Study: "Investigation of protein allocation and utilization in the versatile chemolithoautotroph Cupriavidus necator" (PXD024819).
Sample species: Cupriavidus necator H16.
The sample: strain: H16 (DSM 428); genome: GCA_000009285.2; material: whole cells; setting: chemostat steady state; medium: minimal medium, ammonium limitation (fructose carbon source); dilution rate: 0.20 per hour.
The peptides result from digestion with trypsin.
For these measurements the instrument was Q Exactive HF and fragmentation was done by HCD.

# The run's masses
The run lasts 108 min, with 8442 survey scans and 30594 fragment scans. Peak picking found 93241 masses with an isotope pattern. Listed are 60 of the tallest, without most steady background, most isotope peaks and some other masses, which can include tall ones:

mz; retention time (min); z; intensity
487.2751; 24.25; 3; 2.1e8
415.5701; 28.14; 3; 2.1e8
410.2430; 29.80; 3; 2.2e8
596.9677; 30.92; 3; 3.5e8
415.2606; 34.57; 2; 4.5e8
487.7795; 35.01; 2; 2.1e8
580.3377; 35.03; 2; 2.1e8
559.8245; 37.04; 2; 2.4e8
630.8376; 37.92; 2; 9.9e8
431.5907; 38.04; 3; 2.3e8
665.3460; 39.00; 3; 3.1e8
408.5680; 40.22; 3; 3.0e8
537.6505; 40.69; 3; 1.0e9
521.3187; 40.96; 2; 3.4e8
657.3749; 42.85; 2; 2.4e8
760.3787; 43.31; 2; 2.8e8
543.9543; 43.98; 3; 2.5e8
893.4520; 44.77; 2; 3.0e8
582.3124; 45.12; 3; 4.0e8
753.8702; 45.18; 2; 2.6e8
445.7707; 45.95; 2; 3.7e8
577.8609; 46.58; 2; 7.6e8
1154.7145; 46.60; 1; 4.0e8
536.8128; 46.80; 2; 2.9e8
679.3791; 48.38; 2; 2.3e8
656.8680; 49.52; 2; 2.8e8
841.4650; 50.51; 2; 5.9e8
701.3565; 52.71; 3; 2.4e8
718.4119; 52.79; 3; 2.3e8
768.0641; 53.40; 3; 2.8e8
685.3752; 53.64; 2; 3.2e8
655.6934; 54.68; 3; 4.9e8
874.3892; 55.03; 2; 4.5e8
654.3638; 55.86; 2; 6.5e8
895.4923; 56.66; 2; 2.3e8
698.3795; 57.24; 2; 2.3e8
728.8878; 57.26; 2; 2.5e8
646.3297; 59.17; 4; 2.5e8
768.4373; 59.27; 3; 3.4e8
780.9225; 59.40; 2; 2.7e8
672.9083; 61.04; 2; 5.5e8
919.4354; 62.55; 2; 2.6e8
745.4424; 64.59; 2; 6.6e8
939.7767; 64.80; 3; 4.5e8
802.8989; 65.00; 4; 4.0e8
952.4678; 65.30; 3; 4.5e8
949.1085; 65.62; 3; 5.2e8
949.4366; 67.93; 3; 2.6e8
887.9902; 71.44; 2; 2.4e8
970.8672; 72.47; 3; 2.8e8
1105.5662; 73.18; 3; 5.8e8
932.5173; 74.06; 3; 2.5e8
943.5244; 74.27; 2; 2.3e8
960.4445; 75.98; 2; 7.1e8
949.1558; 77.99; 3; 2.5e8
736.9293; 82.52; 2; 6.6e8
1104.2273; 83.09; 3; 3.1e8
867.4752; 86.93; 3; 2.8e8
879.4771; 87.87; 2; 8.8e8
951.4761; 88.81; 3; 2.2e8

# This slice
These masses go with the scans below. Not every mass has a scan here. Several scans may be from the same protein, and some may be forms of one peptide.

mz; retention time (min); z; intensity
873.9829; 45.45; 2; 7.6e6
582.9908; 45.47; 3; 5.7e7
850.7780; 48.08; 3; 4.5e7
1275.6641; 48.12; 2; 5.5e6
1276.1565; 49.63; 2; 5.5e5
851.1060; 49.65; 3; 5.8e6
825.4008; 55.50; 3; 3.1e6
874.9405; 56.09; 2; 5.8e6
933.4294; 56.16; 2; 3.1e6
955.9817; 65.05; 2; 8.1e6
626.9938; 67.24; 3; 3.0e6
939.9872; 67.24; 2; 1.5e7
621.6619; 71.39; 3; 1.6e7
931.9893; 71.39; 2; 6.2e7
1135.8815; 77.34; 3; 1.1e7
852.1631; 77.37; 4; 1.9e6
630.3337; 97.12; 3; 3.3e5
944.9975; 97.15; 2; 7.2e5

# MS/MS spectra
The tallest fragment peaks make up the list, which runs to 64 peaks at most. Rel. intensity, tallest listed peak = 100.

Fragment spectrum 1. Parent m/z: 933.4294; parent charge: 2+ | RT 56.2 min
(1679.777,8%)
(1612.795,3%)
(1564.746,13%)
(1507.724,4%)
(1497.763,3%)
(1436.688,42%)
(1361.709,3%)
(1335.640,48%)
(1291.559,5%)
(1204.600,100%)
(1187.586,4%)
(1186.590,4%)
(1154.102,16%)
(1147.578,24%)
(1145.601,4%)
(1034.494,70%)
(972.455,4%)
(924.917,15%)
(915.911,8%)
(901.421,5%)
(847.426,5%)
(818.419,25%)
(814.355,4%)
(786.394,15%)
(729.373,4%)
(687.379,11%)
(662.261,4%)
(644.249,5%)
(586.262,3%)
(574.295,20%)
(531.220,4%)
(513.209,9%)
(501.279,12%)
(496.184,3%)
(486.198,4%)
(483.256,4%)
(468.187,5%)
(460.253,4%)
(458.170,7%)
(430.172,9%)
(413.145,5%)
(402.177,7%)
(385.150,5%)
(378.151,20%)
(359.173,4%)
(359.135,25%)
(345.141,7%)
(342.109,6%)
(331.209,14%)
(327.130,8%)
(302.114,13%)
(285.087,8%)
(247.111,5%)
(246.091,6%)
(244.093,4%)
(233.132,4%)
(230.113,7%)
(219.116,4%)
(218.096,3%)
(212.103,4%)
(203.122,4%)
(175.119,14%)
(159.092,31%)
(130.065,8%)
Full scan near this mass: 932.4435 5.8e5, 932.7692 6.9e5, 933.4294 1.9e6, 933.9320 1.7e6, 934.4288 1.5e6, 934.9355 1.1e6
Leading candidate: WDGATMGLTDMINEGVR [near certain, 99%]
From: Fumarate hydratase class I (fumA, Q0K8Q6)
Peaks accounted for: y11 (1204.600); y9 (1034.494); y12 (1335.640); y13 (1436.688); imm(W) (159.092); y7 (818.419); b3 (359.135); y10 (1147.578); y5 (574.295); precursor-NH3^2+ (924.917); y3 (331.209); y1 (175.119); y15 (1564.746); b2 (302.114); y6 (687.379); b5-H2O (513.209); b4 (430.172); y16 (1679.777); a4 (402.177); internal-GAT (230.113); internal-DGAT (345.141); b6-H2O (644.249); internal-NE (244.093); y4 (460.253); b6 (662.261); y14 (1507.724); b5 (531.220); b8-H2O (814.355); internal-MIN (359.173); y11-H2O isotope (1187.586); internal-GAT-H2O (212.103); y11-H2O (1186.590)

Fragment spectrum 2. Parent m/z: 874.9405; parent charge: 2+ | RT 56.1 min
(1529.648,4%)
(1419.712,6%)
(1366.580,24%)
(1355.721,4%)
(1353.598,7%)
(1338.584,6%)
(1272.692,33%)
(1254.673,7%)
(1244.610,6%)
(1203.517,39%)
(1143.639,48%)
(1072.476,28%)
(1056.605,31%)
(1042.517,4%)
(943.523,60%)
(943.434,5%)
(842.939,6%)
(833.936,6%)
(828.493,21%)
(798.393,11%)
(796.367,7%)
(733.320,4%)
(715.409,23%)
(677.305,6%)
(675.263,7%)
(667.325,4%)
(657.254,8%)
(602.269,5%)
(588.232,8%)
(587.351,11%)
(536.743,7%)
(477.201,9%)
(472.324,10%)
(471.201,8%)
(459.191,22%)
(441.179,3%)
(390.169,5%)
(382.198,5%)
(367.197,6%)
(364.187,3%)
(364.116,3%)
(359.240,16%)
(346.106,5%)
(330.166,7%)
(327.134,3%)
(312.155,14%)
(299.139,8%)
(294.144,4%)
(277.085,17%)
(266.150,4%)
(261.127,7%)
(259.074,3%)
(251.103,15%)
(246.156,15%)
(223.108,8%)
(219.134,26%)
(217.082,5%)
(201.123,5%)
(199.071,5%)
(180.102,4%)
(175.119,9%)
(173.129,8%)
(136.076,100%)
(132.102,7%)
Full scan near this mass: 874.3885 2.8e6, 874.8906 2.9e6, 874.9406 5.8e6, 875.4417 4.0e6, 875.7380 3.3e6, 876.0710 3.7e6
Leading candidate: ESLM(ox)ESIDIQDIIAR [near certain, 99%]
From: Fumarate hydratase class I (fumA, Q0K8Q6)
Peaks accounted for: y8 (943.523); y10 (1143.639); y9 (1056.605); y6 (715.409); b4-H2O (459.191); y7 (828.493); internal-M(ox)E (277.085); y3 (359.240); y2 (246.156); b3-H2O (312.155); y5 (587.351); y4 (472.324); y1 (175.119); b4 (477.201); internal-SL-CO (173.129); b5-H2O (588.232); internal-LM(ox) (261.127); b3 (330.166); b6-H2O (675.263); y11-H2O (1254.673); y12 (1419.712); precursor-CH4SO^2+ (842.939); b2 (217.082); internal-M(ox)ES-H2O (346.106); b2-H2O (199.071); internal-SL (201.123); internal-LM(ox)E (390.169); y12-CH4SO (1355.721); internal-M(ox)ES (364.116); internal-M(ox)E-H2O (259.074)
Further peaks fit a co-eluting peptide: MTTHPVEFEMYYSL/2 at m/z 874.39, with y1 (132.102); y2 (219.134); y3 (382.198); b4 (471.201); b6 (667.325); b7 (796.367); b8 (943.434); b9 (1072.476); b10 (1203.517); b11 (1366.580); b12 (1529.648)

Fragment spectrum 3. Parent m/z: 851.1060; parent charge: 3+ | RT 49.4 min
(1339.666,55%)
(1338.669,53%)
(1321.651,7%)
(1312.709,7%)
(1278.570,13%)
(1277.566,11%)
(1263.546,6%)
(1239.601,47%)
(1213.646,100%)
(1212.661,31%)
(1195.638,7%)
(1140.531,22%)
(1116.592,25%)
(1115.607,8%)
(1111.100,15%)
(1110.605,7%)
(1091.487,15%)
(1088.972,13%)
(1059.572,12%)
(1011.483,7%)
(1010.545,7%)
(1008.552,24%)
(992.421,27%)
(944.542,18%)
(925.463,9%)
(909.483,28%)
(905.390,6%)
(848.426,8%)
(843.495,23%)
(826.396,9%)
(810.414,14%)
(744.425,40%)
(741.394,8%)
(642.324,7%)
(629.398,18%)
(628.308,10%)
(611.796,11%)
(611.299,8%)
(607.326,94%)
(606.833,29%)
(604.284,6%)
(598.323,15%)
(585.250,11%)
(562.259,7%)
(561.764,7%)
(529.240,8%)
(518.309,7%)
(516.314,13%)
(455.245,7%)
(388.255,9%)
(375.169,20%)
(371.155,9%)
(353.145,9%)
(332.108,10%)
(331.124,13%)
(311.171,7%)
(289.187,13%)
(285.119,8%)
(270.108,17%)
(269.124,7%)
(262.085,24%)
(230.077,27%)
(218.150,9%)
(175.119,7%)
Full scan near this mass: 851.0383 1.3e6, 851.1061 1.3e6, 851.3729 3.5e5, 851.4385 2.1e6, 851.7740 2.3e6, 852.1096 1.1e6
Leading candidate: DNTPAVIHYEVVPGN(deam)TVDIQVAAK [near certain, 98%]
From: Fumarate hydratase class I (fumA, Q0K8Q6)
Peaks accounted for: y12 (1213.646); y12^2+ (607.326); b12 isotope (1339.666); b12 (1338.669); b11 (1239.601); y7 (744.425); b2 (230.077); y11 (1116.592); y8 (843.495); b10 (1140.531); y6 (629.398); y9 (944.542); internal-PGN(deam) (270.108); y12-H2O^2+ (598.323); y21^2+ (1111.100); b3 (331.124); y3 (289.187); y5 (516.314); y10 (1059.572); b11-NH3^2+ (611.796); internal-PGN(deam)TVD (585.250); y2 (218.150); y4 (388.255); internal-PGN(deam)T (371.155); b11-H2O^2+ (611.299); internal-HYEV (529.240); b8 (848.426); b12-NH3 (1321.651); b10-H2O^2+ (561.764); y13 (1312.709); internal-PAVIH (518.309); y12-H2O (1195.638); b9 (1011.483); b10-NH3^2+ (562.259)

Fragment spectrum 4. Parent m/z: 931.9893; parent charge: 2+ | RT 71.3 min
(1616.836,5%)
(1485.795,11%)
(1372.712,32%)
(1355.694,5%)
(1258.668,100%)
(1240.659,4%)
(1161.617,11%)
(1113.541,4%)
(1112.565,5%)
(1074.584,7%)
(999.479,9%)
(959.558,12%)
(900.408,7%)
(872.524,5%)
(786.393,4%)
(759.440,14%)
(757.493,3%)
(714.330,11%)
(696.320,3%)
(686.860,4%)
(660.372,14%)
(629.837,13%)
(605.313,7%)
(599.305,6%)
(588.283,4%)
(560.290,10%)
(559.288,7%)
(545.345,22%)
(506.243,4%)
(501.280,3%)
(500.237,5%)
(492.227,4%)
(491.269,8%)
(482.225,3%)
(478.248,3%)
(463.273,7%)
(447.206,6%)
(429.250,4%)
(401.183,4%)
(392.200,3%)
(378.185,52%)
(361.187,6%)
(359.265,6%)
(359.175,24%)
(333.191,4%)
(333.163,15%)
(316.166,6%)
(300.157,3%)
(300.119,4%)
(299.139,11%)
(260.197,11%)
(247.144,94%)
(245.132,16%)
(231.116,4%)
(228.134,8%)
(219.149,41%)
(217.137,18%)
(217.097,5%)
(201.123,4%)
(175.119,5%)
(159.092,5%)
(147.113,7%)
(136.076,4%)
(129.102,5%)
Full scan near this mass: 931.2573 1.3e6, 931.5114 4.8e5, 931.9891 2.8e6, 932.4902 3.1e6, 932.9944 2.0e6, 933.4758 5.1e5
Leading candidate: FVMLNPSDSIVDWVLK [near certain, 99%]
From: Fumarate hydratase class I (fumA, Q0K8Q6)
Peaks accounted for: y11 (1258.668); b2 (247.144); b3 (378.185); a2 (219.149); y12 (1372.712); internal-MLN (359.175); y4 (545.345); internal-ML-CO (217.137); internal-ML (245.132); y6 (759.440); y5 (660.372); y11^2+ (629.837); y8 (959.558); y10 (1161.617); y13 (1485.795); y2 (260.197); internal-LN (228.134); b4 (491.269); y9 (1074.584); a4 (463.273); y1 (147.113); b5 (605.313); y3 (359.265); internal-PSDSIV (599.305); y14 (1616.836); internal-PSDSI (500.237); y12-NH3 (1355.694); y1-H2O (129.102); y7 (872.524); imm(W) (159.092); internal-VM (231.116); y11-H2O (1240.659); b5-NH3 (588.283); y12^2+ (686.860); internal-PSD (300.119); internal-VDW (401.183); internal-SI (201.123)

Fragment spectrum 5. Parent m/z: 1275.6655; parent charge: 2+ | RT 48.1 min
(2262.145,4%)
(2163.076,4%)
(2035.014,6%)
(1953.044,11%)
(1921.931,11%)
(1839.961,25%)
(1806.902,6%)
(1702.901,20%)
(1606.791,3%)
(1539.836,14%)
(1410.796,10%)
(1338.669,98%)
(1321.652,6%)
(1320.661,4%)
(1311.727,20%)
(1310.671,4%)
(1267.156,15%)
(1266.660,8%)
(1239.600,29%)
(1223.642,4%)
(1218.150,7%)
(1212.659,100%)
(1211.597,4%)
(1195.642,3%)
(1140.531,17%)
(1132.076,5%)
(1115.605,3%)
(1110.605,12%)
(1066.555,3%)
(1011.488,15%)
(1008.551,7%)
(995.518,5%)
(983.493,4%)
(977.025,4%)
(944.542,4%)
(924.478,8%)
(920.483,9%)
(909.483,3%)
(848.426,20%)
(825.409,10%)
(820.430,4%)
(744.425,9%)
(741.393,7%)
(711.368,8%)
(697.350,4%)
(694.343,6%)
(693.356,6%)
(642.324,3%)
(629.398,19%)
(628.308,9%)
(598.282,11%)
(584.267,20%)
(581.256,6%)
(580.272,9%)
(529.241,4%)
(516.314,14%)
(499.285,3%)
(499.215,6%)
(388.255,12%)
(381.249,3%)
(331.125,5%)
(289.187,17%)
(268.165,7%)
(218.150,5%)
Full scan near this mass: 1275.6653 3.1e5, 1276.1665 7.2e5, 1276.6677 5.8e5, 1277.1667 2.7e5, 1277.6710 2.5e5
Compared with scan 3, the neutral mass is about 0.98 Da lighter. The peaks in common include scan 3's b12, y2, y3, y4, y5, y6, y7 and y9. Shifted by that mass, divided by the ion's charge: scan 3's y11 to 1115.605, y12 to 1212.659, y13 to 1311.727, y21^2+ to 1110.605.
Leading candidate: DNTPAVIHYEVVPGNTVDIQVAAK [near certain, 99%]
From: Fumarate hydratase class I (fumA, Q0K8Q6)
Peaks accounted for: y12 (1212.659); b12 (1338.669); b11 (1239.600); y17 (1839.961); b8 (848.426); internal-PGNTVD (584.267); y13 (1311.727); y16 (1702.901); y6 (629.398); b10 (1140.531); y3 (289.187); precursor-NH3^2+ (1267.156); b9 (1011.488); y5 (516.314); y15 (1539.836); y4 (388.255); y21^2+ (1110.605); b6 (598.282); y18 (1953.044); b18 (1921.931); y14 (1410.796); y7 (744.425); y17^2+ (920.483); b6-H2O (580.272); b7 (711.368); precursor-H2O^2+ (1266.660); y23^2+ (1218.150); internal-PAV (268.165); b19 (2035.014); b12-NH3 (1321.652); b5 (499.215); b7-NH3 (694.343); b17 (1806.902); b6-NH3 (581.256); b7-H2O (693.356); y2 (218.150); b3 (331.125); b20 (2163.076); a8 (820.430); a11 (1211.597); b12-H2O (1320.661); a12 (1310.671); b21 (2262.145); internal-HYEV (529.241); y18^2+ (977.025); y9 (944.542); a9 (983.493); y12-NH3 (1195.642); b15 (1606.791); y5-NH3 (499.285); y11 (1115.605); internal-PAVI (381.249)

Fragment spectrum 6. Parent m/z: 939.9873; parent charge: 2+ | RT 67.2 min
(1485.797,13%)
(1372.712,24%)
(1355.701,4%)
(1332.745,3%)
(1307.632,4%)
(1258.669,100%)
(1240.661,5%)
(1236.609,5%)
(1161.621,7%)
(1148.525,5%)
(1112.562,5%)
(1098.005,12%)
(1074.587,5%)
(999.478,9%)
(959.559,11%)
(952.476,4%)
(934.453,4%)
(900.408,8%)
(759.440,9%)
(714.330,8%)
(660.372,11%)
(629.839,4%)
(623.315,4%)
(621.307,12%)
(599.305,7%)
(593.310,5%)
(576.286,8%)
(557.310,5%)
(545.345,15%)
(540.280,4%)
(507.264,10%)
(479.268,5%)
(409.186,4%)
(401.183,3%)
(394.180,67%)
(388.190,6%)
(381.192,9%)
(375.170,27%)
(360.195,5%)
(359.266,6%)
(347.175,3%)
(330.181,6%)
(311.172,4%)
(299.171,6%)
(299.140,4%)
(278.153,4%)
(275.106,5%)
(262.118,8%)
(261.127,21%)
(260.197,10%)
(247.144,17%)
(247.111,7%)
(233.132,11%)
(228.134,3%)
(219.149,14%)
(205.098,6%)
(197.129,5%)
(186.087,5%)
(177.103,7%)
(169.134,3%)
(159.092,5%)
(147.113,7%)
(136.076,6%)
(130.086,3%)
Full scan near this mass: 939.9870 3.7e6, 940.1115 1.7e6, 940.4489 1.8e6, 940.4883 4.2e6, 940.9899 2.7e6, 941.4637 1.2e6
Against scan 4, this peptide measures about 16.00 Da heavier. The peaks in common include scan 4's y6, y8, y9, y10, y11, y11^2+, y12 and y13. Shifted by that mass: scan 4's b3 to 394.180, b4 to 507.264, b5 to 621.307.
Leading candidate: FVM(ox)LNPSDSIVDWVLK [near certain, 99%]
From: Fumarate hydratase class I (fumA, Q0K8Q6)
Peaks accounted for: y11 (1258.669); b3 (394.180); internal-M(ox)LN (375.170); y12 (1372.712); internal-M(ox)L (261.127); b2 (247.144); y4 (545.345); a2 (219.149); y13 (1485.797); b5 (621.307); y5 (660.372); internal-M(ox)L-CO (233.132); y8 (959.559); b4 (507.264); y2 (260.197); y6 (759.440); internal-VM(ox) (247.111); y1 (147.113); y10 (1161.621); internal-PSDSIV (599.305); y3 (359.266); b3-CH4SO (330.181); y11-H2O (1240.661); a4 (479.268); b5-CH4SO (557.310); internal-VM(ox)L (360.195); imm(W) (159.092); a5 (593.310); y9 (1074.587); y11^2+ (629.839); y1-NH3 (130.086); internal-VDW (401.183); internal-LN (228.134)

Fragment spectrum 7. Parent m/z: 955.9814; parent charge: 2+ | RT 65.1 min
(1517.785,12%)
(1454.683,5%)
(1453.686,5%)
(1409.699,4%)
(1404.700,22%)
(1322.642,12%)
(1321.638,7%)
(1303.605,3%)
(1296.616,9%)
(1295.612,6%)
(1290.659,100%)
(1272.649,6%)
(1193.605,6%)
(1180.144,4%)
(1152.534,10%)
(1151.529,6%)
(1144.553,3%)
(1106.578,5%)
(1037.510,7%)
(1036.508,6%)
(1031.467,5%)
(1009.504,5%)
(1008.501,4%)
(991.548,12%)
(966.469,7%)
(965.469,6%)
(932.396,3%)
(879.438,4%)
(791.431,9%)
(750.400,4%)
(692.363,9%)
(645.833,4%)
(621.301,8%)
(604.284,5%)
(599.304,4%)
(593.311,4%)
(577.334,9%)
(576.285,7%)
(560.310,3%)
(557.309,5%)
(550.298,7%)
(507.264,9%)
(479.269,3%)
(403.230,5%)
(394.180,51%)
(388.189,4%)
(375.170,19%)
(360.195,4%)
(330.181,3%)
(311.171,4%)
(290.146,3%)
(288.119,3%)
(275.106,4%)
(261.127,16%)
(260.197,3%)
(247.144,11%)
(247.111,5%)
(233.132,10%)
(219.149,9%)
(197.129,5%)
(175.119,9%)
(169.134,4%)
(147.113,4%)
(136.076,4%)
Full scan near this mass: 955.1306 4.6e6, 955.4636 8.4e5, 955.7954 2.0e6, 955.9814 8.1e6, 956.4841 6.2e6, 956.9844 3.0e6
Relative to scan 6, the neutral mass is about 31.99 Da heavier. Recurring here: that scan's b2, b3, b4, b5, y1 and y2. Moved by the same mass: scan 6's y4 to 577.334, y5 to 692.363, y6 to 791.431, y8 to 991.548, y9 to 1106.578.
Leading candidate: FVM(ox)LNPSDSIVDW(diox)VLK [very likely, 90%]
From: Fumarate hydratase class I (fumA, Q0K8Q6)
Peaks accounted for: y11 (1290.659); b3 (394.180); y12 (1404.700); internal-M(ox)LN (375.170); internal-M(ox)L (261.127); y8 (991.548); y13 (1517.785); b2 (247.144); internal-M(ox)L-CO (233.132); y5 (692.363); y6 (791.431); a2 (219.149); y4 (577.334); b4 (507.264); b5 (621.301); y10 (1193.605); y11-H2O (1272.649); b5-CH4SO (557.309); y9 (1106.578); b5-NH3 (604.284); internal-VM(ox) (247.111); y11^2+ (645.833); internal-VM(ox)L (360.195); a5 (593.311); internal-PSDSIV (599.304); y1 (147.113); a4 (479.269); b3-CH4SO (330.181); y2 (260.197); y4-NH3 (560.310)

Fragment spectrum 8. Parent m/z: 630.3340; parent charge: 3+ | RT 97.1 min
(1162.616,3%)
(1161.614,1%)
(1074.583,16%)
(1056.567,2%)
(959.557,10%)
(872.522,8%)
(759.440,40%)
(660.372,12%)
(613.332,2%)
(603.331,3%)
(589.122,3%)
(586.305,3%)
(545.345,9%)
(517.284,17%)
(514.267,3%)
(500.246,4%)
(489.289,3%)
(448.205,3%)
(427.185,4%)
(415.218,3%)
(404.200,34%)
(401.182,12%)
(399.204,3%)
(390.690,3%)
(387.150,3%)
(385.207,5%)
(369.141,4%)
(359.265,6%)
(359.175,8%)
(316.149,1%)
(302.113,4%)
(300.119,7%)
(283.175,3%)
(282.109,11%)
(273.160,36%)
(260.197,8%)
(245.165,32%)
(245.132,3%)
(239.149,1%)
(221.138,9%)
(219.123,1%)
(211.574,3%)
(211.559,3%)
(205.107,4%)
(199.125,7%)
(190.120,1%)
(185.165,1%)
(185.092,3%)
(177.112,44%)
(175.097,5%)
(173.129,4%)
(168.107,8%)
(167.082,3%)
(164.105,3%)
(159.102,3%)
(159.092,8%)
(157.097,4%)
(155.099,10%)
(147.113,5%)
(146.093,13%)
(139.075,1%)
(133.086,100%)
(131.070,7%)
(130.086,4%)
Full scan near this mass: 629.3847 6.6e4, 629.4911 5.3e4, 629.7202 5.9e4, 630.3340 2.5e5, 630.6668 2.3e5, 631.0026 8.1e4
Against scan 4, this peptide measures about 26.02 Da heavier. Shared peaks include that scan's y3, y4, y5, y6, y7, y8, y9 and y10. Shifted by that mass: that scan's b2 to 273.160, b3 to 404.200, b4 to 517.284.
Leading candidate: (+26)-FVMLNPSDSIVDWVLK [very likely, 90%]
From: Fumarate hydratase class I (fumA, Q0K8Q6)
Peaks accounted for: y6 (759.440); b2 (273.160); b3 (404.200); a2 (245.165); b4 (517.284); y9 (1074.583); internal-VDW (401.182); y5 (660.372); internal-PSD-H2O (282.109); y8 (959.557); y4 (545.345); y2 (260.197); internal-MLN (359.175); y7 (872.522); imm(W) (159.092); internal-PSD (300.119); y3 (359.265); y1 (147.113); internal-PS-CO (157.097); internal-DW (302.113); y1-NH3 (130.086); internal-IVDW (514.267); internal-ML (245.132); internal-PSDS (387.150); internal-DSIV (415.218); internal-PS (185.092); internal-PS-H2O (167.082); a4 (489.289); y9-H2O (1056.567); y10 (1161.614); internal-DSI (316.149)

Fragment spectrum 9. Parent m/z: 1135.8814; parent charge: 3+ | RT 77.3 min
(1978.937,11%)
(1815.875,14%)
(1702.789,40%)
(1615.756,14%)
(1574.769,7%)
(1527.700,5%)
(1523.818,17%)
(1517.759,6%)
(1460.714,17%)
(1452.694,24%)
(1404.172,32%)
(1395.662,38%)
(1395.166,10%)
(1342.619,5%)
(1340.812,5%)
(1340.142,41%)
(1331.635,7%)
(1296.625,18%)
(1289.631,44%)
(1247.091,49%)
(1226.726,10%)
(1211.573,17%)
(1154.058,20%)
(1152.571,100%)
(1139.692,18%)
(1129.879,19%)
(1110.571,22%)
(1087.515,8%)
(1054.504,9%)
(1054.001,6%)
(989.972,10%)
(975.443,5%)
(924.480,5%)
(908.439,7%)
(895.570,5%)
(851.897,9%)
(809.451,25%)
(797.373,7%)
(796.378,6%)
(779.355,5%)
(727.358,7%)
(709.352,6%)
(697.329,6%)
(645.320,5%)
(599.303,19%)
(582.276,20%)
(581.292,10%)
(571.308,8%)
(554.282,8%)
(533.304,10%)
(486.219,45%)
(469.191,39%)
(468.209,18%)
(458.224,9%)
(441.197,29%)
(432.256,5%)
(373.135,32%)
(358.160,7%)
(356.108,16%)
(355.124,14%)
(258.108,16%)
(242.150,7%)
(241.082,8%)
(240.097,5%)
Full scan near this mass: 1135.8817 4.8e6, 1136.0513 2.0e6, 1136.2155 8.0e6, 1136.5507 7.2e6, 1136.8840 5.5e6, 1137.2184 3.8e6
Leading candidate: QEDLIQSVADSLQYISYYHPMDYITSLGR [near certain, 99%]
From: Fumarate hydratase class I (fumA, Q0K8Q6)
Peaks accounted for: y10 (1152.571); y21^2+ (1247.091); b4 (486.219); y11 (1289.631); y23^2+ (1340.142); y14 (1702.789); b4-NH3 (469.191); y24-NH3^2+ (1395.662); b3 (373.135); y24^2+ (1404.172); y7 (809.451); y12 (1452.694); y19^2+ (1154.058); b5-NH3 (582.276); b5 (599.303); precursor-H2O^3+ (1129.879); y22^2+ (1296.625); b4-H2O (468.209); y20^2+ (1211.573); y25^2+ (1460.714); b2 (258.108); b3-NH3 (356.108); y13 (1615.756); b3-H2O (355.124); y15 (1815.875); y16 (1978.937); y24-H2O^2+ (1395.166); y16^2+ (989.972); y5 (533.304); b5-H2O (581.292); a4 (458.224); y14^2+ (851.897); y17^2+ isotope (1054.504); a5 (571.308); b2-NH3 (241.082); internal-IQ (242.150); b7-NH3 (797.373); internal-EDL (358.160); y15^2+ (908.439); y27^2+ (1574.769); b6 (727.358); y23-NH3^2+ (1331.635); b6-H2O (709.352); y17^2+ (1054.001); b7-H2O (796.378); b2-H2O (240.097); y4 (432.256); y8 (924.480); y11^2+ (645.320)

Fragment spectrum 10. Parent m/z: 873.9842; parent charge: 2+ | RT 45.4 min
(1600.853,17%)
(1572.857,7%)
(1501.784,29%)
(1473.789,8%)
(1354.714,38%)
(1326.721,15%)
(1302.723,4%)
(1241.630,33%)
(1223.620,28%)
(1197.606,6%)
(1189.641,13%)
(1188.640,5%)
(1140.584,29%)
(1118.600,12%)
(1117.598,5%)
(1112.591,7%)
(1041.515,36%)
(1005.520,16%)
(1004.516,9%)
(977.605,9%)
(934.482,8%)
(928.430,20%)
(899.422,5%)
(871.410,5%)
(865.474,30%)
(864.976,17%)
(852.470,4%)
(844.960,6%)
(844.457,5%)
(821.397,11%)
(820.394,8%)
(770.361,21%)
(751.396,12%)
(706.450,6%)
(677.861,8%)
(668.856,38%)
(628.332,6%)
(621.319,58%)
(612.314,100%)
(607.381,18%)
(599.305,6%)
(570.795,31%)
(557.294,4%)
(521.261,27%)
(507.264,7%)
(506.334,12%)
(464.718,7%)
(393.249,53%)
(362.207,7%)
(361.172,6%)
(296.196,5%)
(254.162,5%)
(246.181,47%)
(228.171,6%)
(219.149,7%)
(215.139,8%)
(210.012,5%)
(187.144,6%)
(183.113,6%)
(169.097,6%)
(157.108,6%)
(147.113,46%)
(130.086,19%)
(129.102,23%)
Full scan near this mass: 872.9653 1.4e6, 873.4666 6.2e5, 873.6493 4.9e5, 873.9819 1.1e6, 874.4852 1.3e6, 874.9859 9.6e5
Leading candidate: RPIC(cam)QDTGIVTIFVK [near certain, 99%]
From: Fumarate hydratase class I (fumA, Q0K8Q6)
Peaks accounted for: b11-H2O^2+ (612.314); b11^2+ (621.319); y3 (393.249); y2 (246.181); y1 (147.113); b12-H2O^2+ (668.856); b12 (1354.714); b9 (1041.515); b11 (1241.630); b10^2+ (570.795); precursor-NH3^2+ (865.474); b13 (1501.784); b10 (1140.584); b11-H2O (1223.620); b9^2+ (521.261); y1-H2O (129.102); b6 (770.361); b8 (928.430); y1-NH3 (130.086); y5 (607.381); b14 (1600.853); precursor-H2O^2+ (864.976); a12 (1326.721); y4 (506.334); b13^2+ (751.396); y9 (977.605); a13 (1473.789); b12^2+ (677.861); internal-TI (215.139); b8^2+ (464.718); a10 (1112.591); y14-H2O (1572.857); internal-TIF (362.207); y2-H2O (228.171); internal-TI-CO (187.144); y6 (706.450); b2 (254.162); b7 (871.410)
Further peaks fit a co-eluting peptide: TGVDALAIAIGTSHGAYK/2 at m/z 872.96, with b6 (557.294); b7 (628.332); y8 (820.394); y10 (1004.516); y11 (1117.598); y12 (1188.640)

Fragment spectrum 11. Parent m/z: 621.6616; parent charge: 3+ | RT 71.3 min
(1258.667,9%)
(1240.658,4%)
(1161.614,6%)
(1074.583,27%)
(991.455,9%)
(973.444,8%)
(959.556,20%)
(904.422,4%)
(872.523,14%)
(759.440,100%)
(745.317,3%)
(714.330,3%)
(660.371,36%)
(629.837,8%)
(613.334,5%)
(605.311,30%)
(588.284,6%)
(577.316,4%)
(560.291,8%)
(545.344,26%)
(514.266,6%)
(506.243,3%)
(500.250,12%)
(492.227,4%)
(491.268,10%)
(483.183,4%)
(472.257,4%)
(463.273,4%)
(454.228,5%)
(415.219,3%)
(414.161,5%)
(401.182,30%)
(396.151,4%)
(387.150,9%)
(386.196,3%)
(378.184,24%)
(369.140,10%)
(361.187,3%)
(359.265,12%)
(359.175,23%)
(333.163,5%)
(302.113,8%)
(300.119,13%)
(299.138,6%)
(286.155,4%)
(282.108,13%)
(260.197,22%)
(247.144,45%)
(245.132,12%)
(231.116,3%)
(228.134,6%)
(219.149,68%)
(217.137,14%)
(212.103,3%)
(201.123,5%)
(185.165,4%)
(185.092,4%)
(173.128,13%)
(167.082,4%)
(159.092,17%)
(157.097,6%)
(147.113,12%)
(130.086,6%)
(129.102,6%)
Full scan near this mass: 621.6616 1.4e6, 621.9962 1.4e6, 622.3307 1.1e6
Same neutral mass as scan 4, at another charge and at about the same time. The peaks in common include that scan's y5, y6, y7, y8, y9, y10, y11 and y11^2+.
Leading candidate: FVMLNPSDSIVDWVLK [near certain, 99%]
From: Fumarate hydratase class I (fumA, Q0K8Q6)
Peaks accounted for: y6 (759.440); a2 (219.149); b2 (247.144); y5 (660.371); b5 (605.311); internal-VDW (401.182); y9 (1074.583); y4 (545.344); b3 (378.184); internal-MLN (359.175); y2 (260.197); y8 (959.556); imm(W) (159.092); internal-ML-CO (217.137); y7 (872.523); internal-PSD (300.119); internal-SI-CO (173.128); internal-PSD-H2O (282.108); y1 (147.113); internal-ML (245.132); internal-VDWV (500.250); y3 (359.265); b4 (491.268); b9 (991.455); y11 (1258.667); internal-PSDS (387.150); y11^2+ (629.837); b9-H2O (973.444); internal-DW (302.113); internal-LN (228.134); b5-NH3 (588.284); internal-IVDW (514.266); y10 (1161.614); internal-PS-CO (157.097); y1-H2O (129.102); y1-NH3 (130.086); internal-NPSD (414.161); internal-SI (201.123); a5 (577.316); y11-H2O (1240.658); internal-WV (286.155); a4 (463.273); internal-PS-H2O (167.082); internal-PS (185.092); b8 (904.422); internal-NP (212.103); internal-VM (231.116); internal-DSIV (415.219)

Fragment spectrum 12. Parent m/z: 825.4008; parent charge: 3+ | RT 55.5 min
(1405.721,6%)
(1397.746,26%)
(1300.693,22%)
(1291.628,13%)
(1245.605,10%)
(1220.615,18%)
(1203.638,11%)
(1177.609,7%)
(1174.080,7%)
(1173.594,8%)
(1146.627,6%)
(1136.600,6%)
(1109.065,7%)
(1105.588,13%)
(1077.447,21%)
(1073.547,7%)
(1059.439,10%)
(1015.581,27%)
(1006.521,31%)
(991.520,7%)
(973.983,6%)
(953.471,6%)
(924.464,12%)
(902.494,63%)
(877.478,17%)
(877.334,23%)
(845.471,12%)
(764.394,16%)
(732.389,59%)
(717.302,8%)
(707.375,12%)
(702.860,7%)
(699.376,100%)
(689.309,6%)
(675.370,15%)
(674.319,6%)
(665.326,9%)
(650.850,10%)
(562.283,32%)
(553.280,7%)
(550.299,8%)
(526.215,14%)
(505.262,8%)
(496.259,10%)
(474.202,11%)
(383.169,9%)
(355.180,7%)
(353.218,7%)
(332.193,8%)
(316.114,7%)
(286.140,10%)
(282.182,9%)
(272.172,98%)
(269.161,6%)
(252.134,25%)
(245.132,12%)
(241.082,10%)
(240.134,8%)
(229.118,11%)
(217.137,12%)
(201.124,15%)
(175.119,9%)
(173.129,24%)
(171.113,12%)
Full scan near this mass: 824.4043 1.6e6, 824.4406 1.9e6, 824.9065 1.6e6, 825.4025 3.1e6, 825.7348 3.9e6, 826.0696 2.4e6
Leading candidate: TVPTM(ox)GAGWC(cam)PPGMLGIGIGGTAEK [near certain, 99%]
From: Fumarate hydratase class I (fumA, Q0K8Q6)
Peaks accounted for: y15^2+ (699.376); y10 (902.494); y8 (732.389); y6 (562.283); y11 (1015.581); y15 (1397.746); internal-PPG (252.134); a2 (173.129); y14 (1300.693); b10 (1077.447); y7 (675.370); b2 (201.124); internal-LG (171.113); internal-ML-CO (217.137); internal-ML (245.132); y9 (845.471); internal-PTM(ox)GA (474.202); y13 (1203.638); y14^2+ (650.850); b10-H2O (1059.439); internal-PPGML (496.259); y5 (505.262); internal-PPGMLG (553.280); b7 (674.319); y12 (1146.627)
Further peaks fit a co-eluting peptide: EEGLDVEIVDFAGGAK/2 at m/z 824.91, with b3 (316.114); y4 (332.193); y6 (550.299); y7 (665.326); y8 (764.394); y9 (877.478); y10 (1006.521); y11 (1105.588); y12 (1220.615)

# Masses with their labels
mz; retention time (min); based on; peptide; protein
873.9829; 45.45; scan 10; RPIC(cam)QDTGIVTIFVK; fumA
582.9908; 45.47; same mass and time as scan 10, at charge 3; RPIC(cam)QDTGIVTIFVK; fumA
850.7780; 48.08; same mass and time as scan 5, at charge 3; DNTPAVIHYEVVPGNTVDIQVAAK; fumA
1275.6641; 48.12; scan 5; DNTPAVIHYEVVPGNTVDIQVAAK; fumA
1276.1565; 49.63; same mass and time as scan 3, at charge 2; DNTPAVIHYEVVPGN(deam)TVDIQVAAK; fumA
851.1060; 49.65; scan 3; DNTPAVIHYEVVPGN(deam)TVDIQVAAK; fumA
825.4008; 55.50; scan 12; TVPTM(ox)GAGWC(cam)PPGMLGIGIGGTAEK; fumA
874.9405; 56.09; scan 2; ESLM(ox)ESIDIQDIIAR; fumA
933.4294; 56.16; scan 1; WDGATMGLTDMINEGVR; fumA
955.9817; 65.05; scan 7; FVM(ox)LNPSDSIVDW(diox)VLK; fumA
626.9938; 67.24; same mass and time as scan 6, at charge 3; FVM(ox)LNPSDSIVDWVLK; fumA
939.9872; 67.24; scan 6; FVM(ox)LNPSDSIVDWVLK; fumA
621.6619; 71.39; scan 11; FVMLNPSDSIVDWVLK; fumA
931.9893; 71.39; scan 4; FVMLNPSDSIVDWVLK; fumA
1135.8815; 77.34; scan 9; QEDLIQSVADSLQYISYYHPMDYITSLGR; fumA
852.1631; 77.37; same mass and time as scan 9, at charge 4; QEDLIQSVADSLQYISYYHPMDYITSLGR; fumA
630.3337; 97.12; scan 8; (+26)-FVMLNPSDSIVDWVLK; fumA
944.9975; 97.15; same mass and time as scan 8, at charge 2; (+26)-FVMLNPSDSIVDWVLK; fumA

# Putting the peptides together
- Scans 1, 2, 3, 4, 5, 6, 7, 8, 9, 10, 11 and 12: 7 peptides of Fumarate hydratase class I (fumA, Q0K8Q6). These scans cover residues 6-34, 63-77, 84-100, 127-150, 160-200 and 207-221 of its 507 residues.